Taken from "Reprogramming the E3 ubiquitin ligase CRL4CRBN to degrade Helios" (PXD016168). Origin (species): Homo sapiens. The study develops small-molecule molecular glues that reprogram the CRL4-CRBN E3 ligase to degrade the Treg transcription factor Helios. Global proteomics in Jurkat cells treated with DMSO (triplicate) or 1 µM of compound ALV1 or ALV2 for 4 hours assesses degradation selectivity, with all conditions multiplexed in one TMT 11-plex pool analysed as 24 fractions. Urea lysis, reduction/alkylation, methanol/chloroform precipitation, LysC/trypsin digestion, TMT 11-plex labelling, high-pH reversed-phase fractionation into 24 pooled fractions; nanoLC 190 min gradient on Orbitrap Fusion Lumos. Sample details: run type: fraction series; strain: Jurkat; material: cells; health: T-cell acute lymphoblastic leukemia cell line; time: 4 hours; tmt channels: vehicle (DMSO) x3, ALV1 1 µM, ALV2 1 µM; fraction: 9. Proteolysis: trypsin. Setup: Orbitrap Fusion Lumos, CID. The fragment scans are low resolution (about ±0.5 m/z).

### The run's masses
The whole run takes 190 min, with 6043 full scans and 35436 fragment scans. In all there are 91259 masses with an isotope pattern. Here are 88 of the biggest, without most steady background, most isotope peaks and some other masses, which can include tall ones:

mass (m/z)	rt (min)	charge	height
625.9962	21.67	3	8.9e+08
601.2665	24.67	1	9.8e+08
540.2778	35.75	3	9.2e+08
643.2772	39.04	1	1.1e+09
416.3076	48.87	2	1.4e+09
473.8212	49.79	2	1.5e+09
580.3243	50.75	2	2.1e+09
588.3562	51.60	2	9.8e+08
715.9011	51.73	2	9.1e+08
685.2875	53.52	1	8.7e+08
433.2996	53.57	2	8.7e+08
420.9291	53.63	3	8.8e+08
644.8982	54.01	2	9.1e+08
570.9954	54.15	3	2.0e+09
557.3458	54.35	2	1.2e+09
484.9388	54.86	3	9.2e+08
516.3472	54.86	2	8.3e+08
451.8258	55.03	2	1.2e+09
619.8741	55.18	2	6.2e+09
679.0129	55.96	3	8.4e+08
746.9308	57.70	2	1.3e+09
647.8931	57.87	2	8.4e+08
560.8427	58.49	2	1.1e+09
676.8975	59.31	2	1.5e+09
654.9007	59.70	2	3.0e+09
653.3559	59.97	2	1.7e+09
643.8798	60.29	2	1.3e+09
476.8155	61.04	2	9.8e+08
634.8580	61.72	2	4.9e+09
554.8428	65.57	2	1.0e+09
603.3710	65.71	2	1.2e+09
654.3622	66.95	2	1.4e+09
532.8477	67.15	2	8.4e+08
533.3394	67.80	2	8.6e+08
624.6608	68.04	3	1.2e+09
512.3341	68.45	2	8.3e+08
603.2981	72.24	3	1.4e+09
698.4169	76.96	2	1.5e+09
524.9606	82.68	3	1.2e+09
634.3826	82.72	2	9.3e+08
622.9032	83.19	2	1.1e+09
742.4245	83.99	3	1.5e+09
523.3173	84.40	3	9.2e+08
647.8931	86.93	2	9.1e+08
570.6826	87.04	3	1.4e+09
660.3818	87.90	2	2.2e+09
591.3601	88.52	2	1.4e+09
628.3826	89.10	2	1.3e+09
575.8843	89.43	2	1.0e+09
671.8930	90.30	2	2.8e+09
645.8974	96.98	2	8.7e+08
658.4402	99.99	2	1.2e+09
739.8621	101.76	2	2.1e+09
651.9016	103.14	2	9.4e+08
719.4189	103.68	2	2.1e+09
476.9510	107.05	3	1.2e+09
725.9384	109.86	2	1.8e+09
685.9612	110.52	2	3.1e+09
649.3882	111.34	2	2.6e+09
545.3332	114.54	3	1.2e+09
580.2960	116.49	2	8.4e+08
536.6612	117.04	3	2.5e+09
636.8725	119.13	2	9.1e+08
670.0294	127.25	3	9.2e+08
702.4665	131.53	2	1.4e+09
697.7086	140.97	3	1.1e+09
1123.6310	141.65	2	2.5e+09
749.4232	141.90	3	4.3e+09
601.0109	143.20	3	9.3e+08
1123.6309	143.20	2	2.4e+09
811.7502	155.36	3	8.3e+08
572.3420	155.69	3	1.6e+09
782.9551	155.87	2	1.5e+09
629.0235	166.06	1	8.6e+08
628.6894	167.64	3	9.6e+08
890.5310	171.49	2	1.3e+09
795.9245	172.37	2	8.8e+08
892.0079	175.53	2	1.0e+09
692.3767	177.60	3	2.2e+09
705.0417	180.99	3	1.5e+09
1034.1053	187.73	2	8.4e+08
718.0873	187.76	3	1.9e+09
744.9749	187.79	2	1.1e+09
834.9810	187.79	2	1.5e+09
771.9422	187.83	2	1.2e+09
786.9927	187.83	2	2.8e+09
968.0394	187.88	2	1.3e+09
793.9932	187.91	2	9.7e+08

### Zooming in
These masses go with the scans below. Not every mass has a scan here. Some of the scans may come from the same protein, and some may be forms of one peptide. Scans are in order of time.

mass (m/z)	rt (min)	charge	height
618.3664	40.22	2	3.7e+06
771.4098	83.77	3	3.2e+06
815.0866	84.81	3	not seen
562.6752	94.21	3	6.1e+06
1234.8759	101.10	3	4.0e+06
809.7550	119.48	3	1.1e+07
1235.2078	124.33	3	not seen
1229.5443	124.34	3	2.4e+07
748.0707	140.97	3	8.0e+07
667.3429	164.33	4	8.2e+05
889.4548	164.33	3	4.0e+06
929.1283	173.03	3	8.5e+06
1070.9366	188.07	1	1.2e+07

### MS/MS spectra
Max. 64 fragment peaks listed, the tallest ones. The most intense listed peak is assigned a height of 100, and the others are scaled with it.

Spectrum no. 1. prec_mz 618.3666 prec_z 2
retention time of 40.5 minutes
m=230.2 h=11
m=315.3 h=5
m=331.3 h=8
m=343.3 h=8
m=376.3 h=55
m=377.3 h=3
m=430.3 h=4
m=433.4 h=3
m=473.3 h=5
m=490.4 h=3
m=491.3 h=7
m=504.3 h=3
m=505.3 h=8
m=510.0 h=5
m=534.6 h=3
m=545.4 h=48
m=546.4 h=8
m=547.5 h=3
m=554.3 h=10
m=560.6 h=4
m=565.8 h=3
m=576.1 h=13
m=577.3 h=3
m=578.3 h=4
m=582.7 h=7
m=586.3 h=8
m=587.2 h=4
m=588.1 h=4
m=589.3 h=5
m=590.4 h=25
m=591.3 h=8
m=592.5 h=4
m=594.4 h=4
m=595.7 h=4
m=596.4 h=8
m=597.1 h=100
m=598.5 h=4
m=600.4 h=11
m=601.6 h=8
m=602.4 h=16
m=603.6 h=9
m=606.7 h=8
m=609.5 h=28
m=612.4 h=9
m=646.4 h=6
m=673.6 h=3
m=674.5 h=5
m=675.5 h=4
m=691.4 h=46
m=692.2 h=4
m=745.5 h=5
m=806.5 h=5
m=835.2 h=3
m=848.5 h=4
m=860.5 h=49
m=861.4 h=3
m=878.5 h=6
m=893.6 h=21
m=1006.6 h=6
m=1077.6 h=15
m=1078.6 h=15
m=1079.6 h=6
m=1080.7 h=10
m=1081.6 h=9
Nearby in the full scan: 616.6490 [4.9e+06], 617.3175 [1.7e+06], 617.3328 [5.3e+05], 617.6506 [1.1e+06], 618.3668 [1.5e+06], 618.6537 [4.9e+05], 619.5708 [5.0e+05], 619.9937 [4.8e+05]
Interpretation: (+229.16)-LSDTVDK(+229.16) (prob. 0.99)
Protein: Liprin-alpha-1 (PPFIA1, Q13136)
What each peak is: 315.3 = a1, 343.3 = b1, 376.3 = y1, 377.3 = y1 M+1, 430.3 = b2, 473.3 = y2-H2O, 491.3 = y2, 545.4 = b3, 546.4 = b3 M+1, 590.4 = y3, 591.3 = y3 M+1, 609.5 = parent-H2O++, 646.4 = b4, 674.5 = y4-NH3, 691.4 = y4, 692.2 = y4 M+1, 745.5 = b5, 806.5 = y5, 860.5 = b6, 861.4 = b6 M+1, 893.6 = y6

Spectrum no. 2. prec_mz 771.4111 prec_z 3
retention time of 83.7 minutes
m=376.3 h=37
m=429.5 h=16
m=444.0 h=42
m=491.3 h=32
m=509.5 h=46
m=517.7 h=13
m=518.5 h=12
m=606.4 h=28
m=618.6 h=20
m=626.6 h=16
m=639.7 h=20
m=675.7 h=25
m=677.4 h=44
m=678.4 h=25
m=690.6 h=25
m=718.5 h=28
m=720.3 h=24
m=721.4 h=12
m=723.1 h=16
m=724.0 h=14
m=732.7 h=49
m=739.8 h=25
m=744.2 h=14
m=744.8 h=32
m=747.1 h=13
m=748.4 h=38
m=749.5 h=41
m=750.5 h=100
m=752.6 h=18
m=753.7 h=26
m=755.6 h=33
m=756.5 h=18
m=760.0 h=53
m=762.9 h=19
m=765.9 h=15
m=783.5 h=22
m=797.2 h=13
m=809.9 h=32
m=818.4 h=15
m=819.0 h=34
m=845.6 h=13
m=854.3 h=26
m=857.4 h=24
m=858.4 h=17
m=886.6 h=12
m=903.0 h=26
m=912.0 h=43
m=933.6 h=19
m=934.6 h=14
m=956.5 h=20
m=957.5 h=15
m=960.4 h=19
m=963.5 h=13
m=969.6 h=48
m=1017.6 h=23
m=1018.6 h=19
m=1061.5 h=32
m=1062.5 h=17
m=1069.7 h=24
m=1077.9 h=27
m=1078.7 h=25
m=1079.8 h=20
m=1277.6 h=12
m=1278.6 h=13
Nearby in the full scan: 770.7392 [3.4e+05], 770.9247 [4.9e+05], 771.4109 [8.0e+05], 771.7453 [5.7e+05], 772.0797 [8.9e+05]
Interpretation: no confident match

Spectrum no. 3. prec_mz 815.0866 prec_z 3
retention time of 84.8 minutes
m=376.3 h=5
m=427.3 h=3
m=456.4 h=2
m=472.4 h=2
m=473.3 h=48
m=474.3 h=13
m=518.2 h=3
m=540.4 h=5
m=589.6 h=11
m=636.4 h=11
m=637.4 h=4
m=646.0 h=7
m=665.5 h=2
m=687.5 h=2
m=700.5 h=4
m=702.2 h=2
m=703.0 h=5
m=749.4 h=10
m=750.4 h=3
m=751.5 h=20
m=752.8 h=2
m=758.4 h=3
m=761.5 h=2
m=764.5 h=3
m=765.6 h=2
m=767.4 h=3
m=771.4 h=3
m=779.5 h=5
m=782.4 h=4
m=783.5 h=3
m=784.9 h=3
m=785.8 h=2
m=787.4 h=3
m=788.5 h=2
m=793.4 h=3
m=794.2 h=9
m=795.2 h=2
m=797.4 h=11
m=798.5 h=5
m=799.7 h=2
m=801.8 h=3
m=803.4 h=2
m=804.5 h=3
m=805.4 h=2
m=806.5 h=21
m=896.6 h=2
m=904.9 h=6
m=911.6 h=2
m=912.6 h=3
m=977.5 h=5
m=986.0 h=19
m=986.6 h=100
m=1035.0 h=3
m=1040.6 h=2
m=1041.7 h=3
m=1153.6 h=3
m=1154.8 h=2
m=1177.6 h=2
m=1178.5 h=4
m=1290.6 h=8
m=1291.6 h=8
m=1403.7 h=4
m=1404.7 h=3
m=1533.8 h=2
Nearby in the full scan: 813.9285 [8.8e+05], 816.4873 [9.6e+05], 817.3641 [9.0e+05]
Interpretation: (+229.16)-ESQTESTNAILEM(+15.99)QYPK(+229.16) (prob. 0.99)
Protein: Lysine-specific demethylase 2A (KDM2A, Q9Y2K7)
What each peak is: 376.3 = y1, 473.3 = y2, 474.3 = y2 M+1, 589.6 = b9++, 636.4 = y3, 637.4 = y3 M+1, 646.0 = b10++, 764.5 = y4, 765.6 = y4 M+1, 787.4 = b5-NH3, 804.5 = b5, 911.6 = y5, 986.0 = b15++, 1040.6 = y6, 1153.6 = y7, 1154.8 = y7 M+1, 1177.6 = b9, 1290.6 = b10, 1291.6 = b10 M+1, 1403.7 = b11, 1404.7 = b11 M+1

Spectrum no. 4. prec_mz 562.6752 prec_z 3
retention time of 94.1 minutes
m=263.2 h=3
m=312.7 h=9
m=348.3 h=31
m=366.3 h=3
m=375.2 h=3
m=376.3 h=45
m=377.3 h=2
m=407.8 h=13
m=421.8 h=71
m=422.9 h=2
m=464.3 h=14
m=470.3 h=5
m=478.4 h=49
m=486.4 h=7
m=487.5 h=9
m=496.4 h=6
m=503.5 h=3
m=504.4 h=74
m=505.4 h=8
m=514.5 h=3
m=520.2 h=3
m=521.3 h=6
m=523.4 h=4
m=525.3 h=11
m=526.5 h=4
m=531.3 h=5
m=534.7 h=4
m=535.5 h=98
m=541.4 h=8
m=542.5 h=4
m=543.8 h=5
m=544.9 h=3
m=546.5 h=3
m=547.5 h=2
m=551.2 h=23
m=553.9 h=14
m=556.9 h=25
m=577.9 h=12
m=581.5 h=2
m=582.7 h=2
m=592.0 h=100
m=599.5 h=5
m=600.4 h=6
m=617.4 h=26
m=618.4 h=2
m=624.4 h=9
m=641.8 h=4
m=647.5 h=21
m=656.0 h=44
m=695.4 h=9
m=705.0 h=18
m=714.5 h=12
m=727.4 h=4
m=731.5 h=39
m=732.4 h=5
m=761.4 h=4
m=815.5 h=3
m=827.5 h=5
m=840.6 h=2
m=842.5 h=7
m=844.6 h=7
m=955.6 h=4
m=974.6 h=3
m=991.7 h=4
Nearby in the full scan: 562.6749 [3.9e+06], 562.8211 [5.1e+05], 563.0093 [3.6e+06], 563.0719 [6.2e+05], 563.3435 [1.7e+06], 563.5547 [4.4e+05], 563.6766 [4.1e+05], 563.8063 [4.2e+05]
Interpretation: (+229.16)-GTHVAFLNLQK(+229.16) (prob. 0.99)
Protein: TBC1 domain family member 31 (TBC1D31, Q96DN5)
What each peak is: 263.2 = b3++, 312.7 = b4++, 348.3 = b5++, 366.3 = y4++, 376.3 = y1, 377.3 = y1 M+1, 421.8 = b6++, 478.4 = b7++, 486.4 = y2-H2O, 496.4 = y6++, 504.4 = y2, 505.4 = y2 M+1, 525.3 = b3, 526.5 = b3 M+1, 535.5 = b8++, 556.9 = parent-H2O+++, 581.5 = y8++, 592.0 = b9++, 600.4 = y3-NH3, 617.4 = y3, 618.4 = y3 M+1, 624.4 = b4, 656.0 = b10++, 695.4 = b5, 714.5 = y4-NH3, 731.5 = y4, 732.4 = y4 M+1, 827.5 = y5-NH3, 842.5 = b6, 844.6 = y5, 955.6 = b7, 991.7 = y6

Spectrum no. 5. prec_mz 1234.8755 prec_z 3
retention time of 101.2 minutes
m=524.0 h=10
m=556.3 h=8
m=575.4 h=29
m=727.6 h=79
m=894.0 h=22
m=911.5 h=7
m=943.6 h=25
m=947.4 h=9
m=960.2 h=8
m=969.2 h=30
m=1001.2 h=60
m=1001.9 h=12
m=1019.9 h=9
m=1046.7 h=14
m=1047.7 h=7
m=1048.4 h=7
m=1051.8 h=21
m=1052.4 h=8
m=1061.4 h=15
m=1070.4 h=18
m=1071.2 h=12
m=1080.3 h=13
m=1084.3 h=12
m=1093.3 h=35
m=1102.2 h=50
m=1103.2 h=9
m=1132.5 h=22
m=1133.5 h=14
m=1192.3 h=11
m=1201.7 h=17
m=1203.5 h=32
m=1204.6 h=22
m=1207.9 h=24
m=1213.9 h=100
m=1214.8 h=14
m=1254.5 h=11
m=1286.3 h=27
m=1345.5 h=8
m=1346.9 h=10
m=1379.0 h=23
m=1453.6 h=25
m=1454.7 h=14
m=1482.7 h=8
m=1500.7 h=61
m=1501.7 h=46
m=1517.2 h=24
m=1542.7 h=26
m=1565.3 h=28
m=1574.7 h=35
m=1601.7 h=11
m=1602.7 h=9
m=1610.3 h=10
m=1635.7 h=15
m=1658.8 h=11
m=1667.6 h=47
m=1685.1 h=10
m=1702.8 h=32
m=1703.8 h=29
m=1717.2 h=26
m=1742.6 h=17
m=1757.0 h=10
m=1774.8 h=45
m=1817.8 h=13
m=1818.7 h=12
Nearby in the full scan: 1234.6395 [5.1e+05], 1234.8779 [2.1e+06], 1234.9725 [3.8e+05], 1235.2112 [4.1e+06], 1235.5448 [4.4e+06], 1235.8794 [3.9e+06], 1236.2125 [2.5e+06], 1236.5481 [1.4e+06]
Interpretation: (+229.16)-TEDSIRDYEDGM(+15.99)EVDTTPTVAGQFEDADVDH (prob. 0.99)
Protein: Methylosome subunit pICln (CLNS1A, P54105)
What each peak is: 524.0 = b7++, 556.3 = y5, 575.4 = b3, 727.6 = b10++, 894.0 = b13++, 943.6 = b14++, 947.4 = y8, 1001.2 = b15++, 1046.7 = b7, 1047.7 = b7 M+1, 1051.8 = b16++, 1093.3 = b17-H2O++, 1102.2 = b17++, 1132.5 = y10, 1133.5 = y10 M+1, 1192.3 = b19-H2O++, 1203.5 = y11, 1204.6 = y11 M+1, 1286.3 = b21++, 1379.0 = b23++, 1453.6 = b10, 1454.7 = b10 M+1, 1482.7 = y14-H2O or a11, 1500.7 = y14, 1501.7 = y14 M+1, 1574.7 = b26++, 1601.7 = y15, 1602.7 = y15 M+1, 1667.6 = b28++, 1702.8 = y16, 1703.8 = y16 M+1, 1717.2 = b29++, 1774.8 = b30++, 1817.8 = y17, 1818.7 = y17 M+1

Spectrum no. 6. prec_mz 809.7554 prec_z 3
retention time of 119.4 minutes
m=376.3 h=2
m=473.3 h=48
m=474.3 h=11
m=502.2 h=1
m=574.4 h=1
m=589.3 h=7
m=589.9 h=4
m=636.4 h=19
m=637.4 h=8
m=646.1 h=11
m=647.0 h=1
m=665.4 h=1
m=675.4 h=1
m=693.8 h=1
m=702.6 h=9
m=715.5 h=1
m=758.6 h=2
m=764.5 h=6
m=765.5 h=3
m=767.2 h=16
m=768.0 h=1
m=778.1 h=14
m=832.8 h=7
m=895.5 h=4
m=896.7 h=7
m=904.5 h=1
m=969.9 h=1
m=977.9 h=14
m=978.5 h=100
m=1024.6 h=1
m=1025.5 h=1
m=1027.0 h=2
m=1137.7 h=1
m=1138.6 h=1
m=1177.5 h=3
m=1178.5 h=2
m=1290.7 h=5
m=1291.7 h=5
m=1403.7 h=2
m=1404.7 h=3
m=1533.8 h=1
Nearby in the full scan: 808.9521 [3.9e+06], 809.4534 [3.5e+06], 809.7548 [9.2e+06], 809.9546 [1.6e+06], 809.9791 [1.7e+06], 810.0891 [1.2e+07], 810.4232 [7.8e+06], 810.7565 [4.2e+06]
Against scan 3, this peptide measures about 15.99 Da lighter. Shared peaks include that scan's b9++, b10, b10++, b11, y1, y2, y3 and y4. Shifted by that mass, divided by the ion's charge: scan 3's b15++ to 977.9, y5 to 895.5, y7 to 1137.7.
Interpretation: (+229.16)-ESQTESTNAILEMQYPK(+229.16) (prob. 0.99)
Protein: Lysine-specific demethylase 2A (KDM2A, Q9Y2K7)
What each peak is: 376.3 = y1, 473.3 = y2, 474.3 = y2 M+1, 574.4 = b3, 589.3 = b9++, 636.4 = y3, 637.4 = y3 M+1, 646.1 = b10++, 675.4 = b4, 702.6 = b11++, 764.5 = y4, 765.5 = y4 M+1, 767.2 = b12++, 832.8 = b13++, 895.5 = y5, 896.7 = b14++, 977.9 = b15++, 1137.7 = y7, 1177.5 = b9, 1178.5 = b9 M+1, 1290.7 = b10, 1403.7 = b11

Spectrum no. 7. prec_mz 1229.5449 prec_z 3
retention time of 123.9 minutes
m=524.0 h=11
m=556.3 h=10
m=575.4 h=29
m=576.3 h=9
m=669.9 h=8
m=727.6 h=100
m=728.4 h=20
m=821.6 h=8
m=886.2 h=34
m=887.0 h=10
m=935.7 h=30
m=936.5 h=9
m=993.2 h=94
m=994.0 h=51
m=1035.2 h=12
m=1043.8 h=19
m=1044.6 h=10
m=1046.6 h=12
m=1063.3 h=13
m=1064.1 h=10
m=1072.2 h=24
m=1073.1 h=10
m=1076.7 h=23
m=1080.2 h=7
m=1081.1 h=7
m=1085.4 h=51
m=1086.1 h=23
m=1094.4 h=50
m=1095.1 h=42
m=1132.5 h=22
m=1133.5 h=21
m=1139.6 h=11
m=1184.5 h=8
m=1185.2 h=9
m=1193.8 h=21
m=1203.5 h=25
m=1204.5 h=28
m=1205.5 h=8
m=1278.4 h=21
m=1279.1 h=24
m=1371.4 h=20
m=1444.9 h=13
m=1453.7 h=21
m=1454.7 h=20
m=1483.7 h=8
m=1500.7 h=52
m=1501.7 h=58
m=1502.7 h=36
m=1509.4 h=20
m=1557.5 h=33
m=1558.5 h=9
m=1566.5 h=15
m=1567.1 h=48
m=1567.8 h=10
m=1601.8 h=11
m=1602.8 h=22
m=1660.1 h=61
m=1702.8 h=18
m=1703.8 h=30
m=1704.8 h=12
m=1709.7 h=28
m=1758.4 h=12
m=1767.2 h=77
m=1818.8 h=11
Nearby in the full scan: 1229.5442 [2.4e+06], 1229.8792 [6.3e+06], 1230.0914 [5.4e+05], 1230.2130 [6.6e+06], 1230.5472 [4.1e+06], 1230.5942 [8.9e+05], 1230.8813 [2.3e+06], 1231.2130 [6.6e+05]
Relative to scan 5, the neutral mass is about 15.99 Da lighter. The peaks in common include scan 5's b7++, b10, b10++, y5, y10, y11, y14 and y16. Moved by the same mass, divided by the ion's charge: that scan's b13++ to 886.2, b14++ to 935.7, b15++ to 993.2, b16++ to 1043.8, b17++ to 1094.4.
Interpretation: (+229.16)-TEDSIRDYEDGMEVDTTPTVAGQFEDADVDH (prob. 0.90)
Protein: Methylosome subunit pICln (CLNS1A, P54105)
What each peak is: 524.0 = b7++, 556.3 = y5, 575.4 = b3, 576.3 = b3 M+1, 669.9 = b9++, 727.6 = b10++, 821.6 = b12++, 886.2 = b13++, 935.7 = b14++, 993.2 = b15++, 1043.8 = b16++, 1046.6 = b7, 1076.7 = y29+++, 1080.2 = y20-H2O++, 1094.4 = b17++, 1132.5 = y10, 1203.5 = y11, 1278.4 = b21++, 1453.7 = b10, 1454.7 = b10 M+1, 1483.7 = y14-NH3, 1500.7 = y14, 1501.7 = y14 M+1, 1566.5 = b26++, 1601.8 = b27++ or y15, 1702.8 = y16

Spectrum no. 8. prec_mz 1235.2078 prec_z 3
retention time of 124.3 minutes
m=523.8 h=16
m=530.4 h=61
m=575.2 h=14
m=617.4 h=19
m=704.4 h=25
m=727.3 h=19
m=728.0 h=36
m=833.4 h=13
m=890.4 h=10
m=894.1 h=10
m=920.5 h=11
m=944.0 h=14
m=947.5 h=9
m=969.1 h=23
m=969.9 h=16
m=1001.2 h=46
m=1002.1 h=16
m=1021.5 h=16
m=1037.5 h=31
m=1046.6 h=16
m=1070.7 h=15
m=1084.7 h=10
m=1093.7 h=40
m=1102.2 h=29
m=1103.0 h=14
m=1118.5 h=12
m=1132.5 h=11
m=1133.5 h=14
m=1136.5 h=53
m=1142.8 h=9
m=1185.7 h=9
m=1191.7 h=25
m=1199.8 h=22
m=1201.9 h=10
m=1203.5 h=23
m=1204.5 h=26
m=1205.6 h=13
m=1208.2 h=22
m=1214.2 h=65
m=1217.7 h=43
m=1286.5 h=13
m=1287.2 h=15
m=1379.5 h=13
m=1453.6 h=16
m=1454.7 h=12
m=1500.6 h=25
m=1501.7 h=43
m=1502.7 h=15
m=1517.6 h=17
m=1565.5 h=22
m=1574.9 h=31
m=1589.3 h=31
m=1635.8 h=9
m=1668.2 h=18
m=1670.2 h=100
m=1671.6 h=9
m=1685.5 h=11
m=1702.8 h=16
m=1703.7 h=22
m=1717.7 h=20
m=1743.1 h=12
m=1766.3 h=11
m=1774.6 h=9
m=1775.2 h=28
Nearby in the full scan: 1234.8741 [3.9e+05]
Interpretation: (+229.16)-TEDSIRDYEDGM(+15.99)EVDTTPTVAGQFEDADVDH isolated at M+1 (prob. 0.25) / (+229.16)-TEDSIRDYEDGM(+15.99)EVDTTPTVAGQ(+0.98)FEDADVDH (prob. 0.10)
Protein: Methylosome subunit pICln (CLNS1A, P54105), if the peptide is right
What each peak is for the leading candidate: 523.8 = b7++, 575.2 = b3, 727.3 = b10++, 894.1 = b13++, 947.5 = y8, 1001.2 = b15++, 1046.6 = b7, 1102.2 = b17++, 1132.5 = y10, 1191.7 = b8-H2O, 1203.5 = y11, 1286.5 = b21++, 1453.6 = b10, 1454.7 = b10 M+1, 1500.6 = y14, 1702.8 = y16, 1774.6 = b30++

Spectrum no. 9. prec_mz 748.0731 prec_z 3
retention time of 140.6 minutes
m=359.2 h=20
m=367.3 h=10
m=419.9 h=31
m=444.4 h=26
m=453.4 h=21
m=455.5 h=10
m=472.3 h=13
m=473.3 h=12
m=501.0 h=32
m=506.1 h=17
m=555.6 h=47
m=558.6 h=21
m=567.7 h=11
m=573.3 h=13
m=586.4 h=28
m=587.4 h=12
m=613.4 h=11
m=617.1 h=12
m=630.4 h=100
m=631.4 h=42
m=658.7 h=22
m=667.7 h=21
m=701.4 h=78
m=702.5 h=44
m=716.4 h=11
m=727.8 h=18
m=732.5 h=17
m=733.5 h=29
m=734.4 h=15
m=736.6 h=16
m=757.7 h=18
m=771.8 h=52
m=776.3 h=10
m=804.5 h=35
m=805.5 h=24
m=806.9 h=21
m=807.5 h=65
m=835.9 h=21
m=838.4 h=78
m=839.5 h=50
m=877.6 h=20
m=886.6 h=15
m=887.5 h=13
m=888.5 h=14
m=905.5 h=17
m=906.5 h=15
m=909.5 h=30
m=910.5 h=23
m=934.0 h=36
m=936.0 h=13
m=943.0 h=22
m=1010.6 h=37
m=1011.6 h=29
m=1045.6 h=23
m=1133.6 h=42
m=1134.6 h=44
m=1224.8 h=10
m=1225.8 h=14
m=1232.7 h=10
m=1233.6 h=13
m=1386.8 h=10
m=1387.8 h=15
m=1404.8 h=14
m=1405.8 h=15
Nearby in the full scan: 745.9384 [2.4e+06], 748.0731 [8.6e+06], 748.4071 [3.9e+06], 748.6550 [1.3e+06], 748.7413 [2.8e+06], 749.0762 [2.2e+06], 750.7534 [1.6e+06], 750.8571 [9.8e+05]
Interpretation: (+229.16)-DQLFATLDVTAHAGTLPSR (prob. 0.99)
Protein: Putative GTP-binding protein 6 (GTPBP6, O43824)
What each peak is: 359.2 = y3, 419.9 = y8++, 455.5 = y9++, 472.3 = y4, 506.1 = y10++, 555.6 = y11++, 573.3 = y5, 586.4 = b3, 587.4 = b3 M+1, 617.1 = b9++, 630.4 = y6, 631.4 = y6 M+1, 667.7 = b10++, 701.4 = y7, 702.5 = y7 M+1, 733.5 = b4, 734.4 = b4 M+1, 771.8 = b12++, 804.5 = b5, 806.9 = b13++, 838.4 = y8, 839.5 = y8 M+1, 888.5 = b6-NH3, 905.5 = b6, 909.5 = y9, 1010.6 = y10, 1011.6 = y10 M+1, 1133.6 = b8, 1224.8 = y12, 1232.7 = b9, 1386.8 = b11-H2O, 1387.8 = b11-NH3, 1404.8 = b11, 1405.8 = b11 M+1

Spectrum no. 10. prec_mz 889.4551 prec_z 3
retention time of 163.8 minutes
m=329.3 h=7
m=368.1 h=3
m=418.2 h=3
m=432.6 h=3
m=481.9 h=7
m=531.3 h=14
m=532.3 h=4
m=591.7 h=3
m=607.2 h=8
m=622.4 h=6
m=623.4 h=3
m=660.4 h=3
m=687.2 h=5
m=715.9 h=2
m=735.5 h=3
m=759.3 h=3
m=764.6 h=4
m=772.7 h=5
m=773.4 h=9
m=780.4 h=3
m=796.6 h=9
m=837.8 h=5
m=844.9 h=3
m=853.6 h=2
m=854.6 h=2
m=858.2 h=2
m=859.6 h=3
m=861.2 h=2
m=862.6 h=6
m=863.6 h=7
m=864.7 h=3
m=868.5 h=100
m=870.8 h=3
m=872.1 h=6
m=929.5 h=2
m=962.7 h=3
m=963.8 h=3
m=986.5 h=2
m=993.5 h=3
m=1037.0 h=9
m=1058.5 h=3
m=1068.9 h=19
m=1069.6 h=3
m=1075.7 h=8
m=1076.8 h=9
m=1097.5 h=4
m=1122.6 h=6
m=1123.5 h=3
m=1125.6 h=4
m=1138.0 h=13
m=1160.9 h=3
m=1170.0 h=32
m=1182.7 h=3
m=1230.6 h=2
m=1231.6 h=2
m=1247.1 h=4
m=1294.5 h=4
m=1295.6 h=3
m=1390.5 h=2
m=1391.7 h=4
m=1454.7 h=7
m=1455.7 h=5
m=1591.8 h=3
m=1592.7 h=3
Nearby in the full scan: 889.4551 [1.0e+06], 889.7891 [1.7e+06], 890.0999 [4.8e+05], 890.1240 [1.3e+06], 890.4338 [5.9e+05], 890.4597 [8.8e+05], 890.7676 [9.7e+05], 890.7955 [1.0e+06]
Interpretation: (+229.16)-VPPVLQVLHC(+57.02)GDESM(+15.99)LDIGGER (prob. 0.99)
Protein: Probable ATP-dependent RNA helicase DDX41 (DDX41, Q9UJV9)
What each peak is: 329.3 = b1, 418.2 = y4, 531.3 = y5, 532.3 = y5 M+1, 607.2 = b9++, 622.4 = b4, 623.4 = b4 M+1, 735.5 = b5, 759.3 = y7, 796.6 = y14++, 863.6 = b6, 864.7 = b6 M+1, 962.7 = b7, 993.5 = y9, 1068.9 = b17++, 1075.7 = b8, 1122.6 = y10, 1123.5 = y10 M+1, 1170.0 = y21++, 1294.5 = y12, 1295.6 = y12 M+1, 1454.7 = y13, 1455.7 = y13 M+1, 1591.8 = y14, 1592.7 = y14 M+1

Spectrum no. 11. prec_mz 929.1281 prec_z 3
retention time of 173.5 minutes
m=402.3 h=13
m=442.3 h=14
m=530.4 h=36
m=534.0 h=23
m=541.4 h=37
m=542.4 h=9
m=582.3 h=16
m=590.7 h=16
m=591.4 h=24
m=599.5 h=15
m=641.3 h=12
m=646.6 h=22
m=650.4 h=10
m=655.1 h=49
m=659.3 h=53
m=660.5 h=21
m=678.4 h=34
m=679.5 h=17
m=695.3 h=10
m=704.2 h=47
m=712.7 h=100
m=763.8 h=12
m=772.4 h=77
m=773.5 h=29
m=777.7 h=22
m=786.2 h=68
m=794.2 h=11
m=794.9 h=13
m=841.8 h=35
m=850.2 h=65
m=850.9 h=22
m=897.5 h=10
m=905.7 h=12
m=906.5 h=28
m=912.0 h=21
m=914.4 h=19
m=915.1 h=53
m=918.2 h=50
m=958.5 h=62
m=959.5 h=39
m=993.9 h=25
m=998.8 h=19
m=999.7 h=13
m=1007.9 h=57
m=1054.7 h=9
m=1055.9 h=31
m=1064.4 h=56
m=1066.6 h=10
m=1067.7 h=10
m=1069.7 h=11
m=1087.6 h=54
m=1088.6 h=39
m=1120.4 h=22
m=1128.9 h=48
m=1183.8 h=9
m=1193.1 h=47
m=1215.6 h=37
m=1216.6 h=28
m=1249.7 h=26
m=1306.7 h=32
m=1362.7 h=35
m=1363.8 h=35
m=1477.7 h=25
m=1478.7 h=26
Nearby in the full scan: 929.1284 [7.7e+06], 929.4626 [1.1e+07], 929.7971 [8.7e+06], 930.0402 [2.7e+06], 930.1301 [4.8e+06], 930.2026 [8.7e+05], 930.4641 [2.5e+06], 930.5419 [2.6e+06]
Interpretation: (+229.16)-IVVHC(+57.02)NNNQDFQEWLEQLNR (prob. 0.99)
Protein: Rho guanine nucleotide exchange factor 6 (ARHGEF6, Q15052)
What each peak is: 402.3 = y3, 442.3 = b2, 530.4 = y4, 534.0 = b7++, 541.4 = b3, 542.4 = b3 M+1, 641.3 = y5-H2O, 655.1 = b9++, 659.3 = y5, 678.4 = b4, 679.5 = b4 M+1, 712.7 = b10++, 772.4 = y6, 773.5 = y6 M+1, 786.2 = b11++, 850.2 = b12++, 914.4 = b13++, 958.5 = y7, 959.5 = y7 M+1, 1007.9 = b14++, 1054.7 = y16++, 1064.4 = b15++, 1066.6 = b7, 1087.6 = y8, 1088.6 = y8 M+1, 1128.9 = b16++, 1183.8 = b17-H2O++, 1215.6 = y9, 1216.6 = y9 M+1, 1362.7 = y10, 1363.8 = y10 M+1, 1477.7 = y11, 1478.7 = y11 M+1

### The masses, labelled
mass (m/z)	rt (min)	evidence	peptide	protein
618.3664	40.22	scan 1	(+229.16)-LSDTVDK(+229.16)	PPFIA1
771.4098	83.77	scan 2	unassigned	-
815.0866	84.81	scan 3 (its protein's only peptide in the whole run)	(+229.16)-ESQTESTNAILEM(+15.99)QYPK(+229.16)	KDM2A (rests on one peptide)
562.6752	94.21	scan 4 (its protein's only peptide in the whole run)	(+229.16)-GTHVAFLNLQK(+229.16)	TBC1D31 (rests on one peptide)
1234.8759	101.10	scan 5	(+229.16)-TEDSIRDYEDGM(+15.99)EVDTTPTVAGQFEDADVDH	CLNS1A
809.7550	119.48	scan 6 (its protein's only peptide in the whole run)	(+229.16)-ESQTESTNAILEMQYPK(+229.16)	KDM2A (rests on one peptide)
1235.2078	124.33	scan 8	(+229.16)-TEDSIRDYEDGM(+15.99)EVDTTPTVAGQFEDADVDH isolated at M+1 (only a guess)	CLNS1A, if the peptide is right
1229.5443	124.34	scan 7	(+229.16)-TEDSIRDYEDGMEVDTTPTVAGQFEDADVDH	CLNS1A
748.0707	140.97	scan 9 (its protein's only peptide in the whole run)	(+229.16)-DQLFATLDVTAHAGTLPSR	GTPBP6 (rests on one peptide)
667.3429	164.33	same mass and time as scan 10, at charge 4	(+229.16)-VPPVLQVLHC(+57.02)GDESM(+15.99)LDIGGER	DDX41
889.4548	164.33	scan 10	(+229.16)-VPPVLQVLHC(+57.02)GDESM(+15.99)LDIGGER	DDX41
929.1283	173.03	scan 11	(+229.16)-IVVHC(+57.02)NNNQDFQEWLEQLNR	ARHGEF6
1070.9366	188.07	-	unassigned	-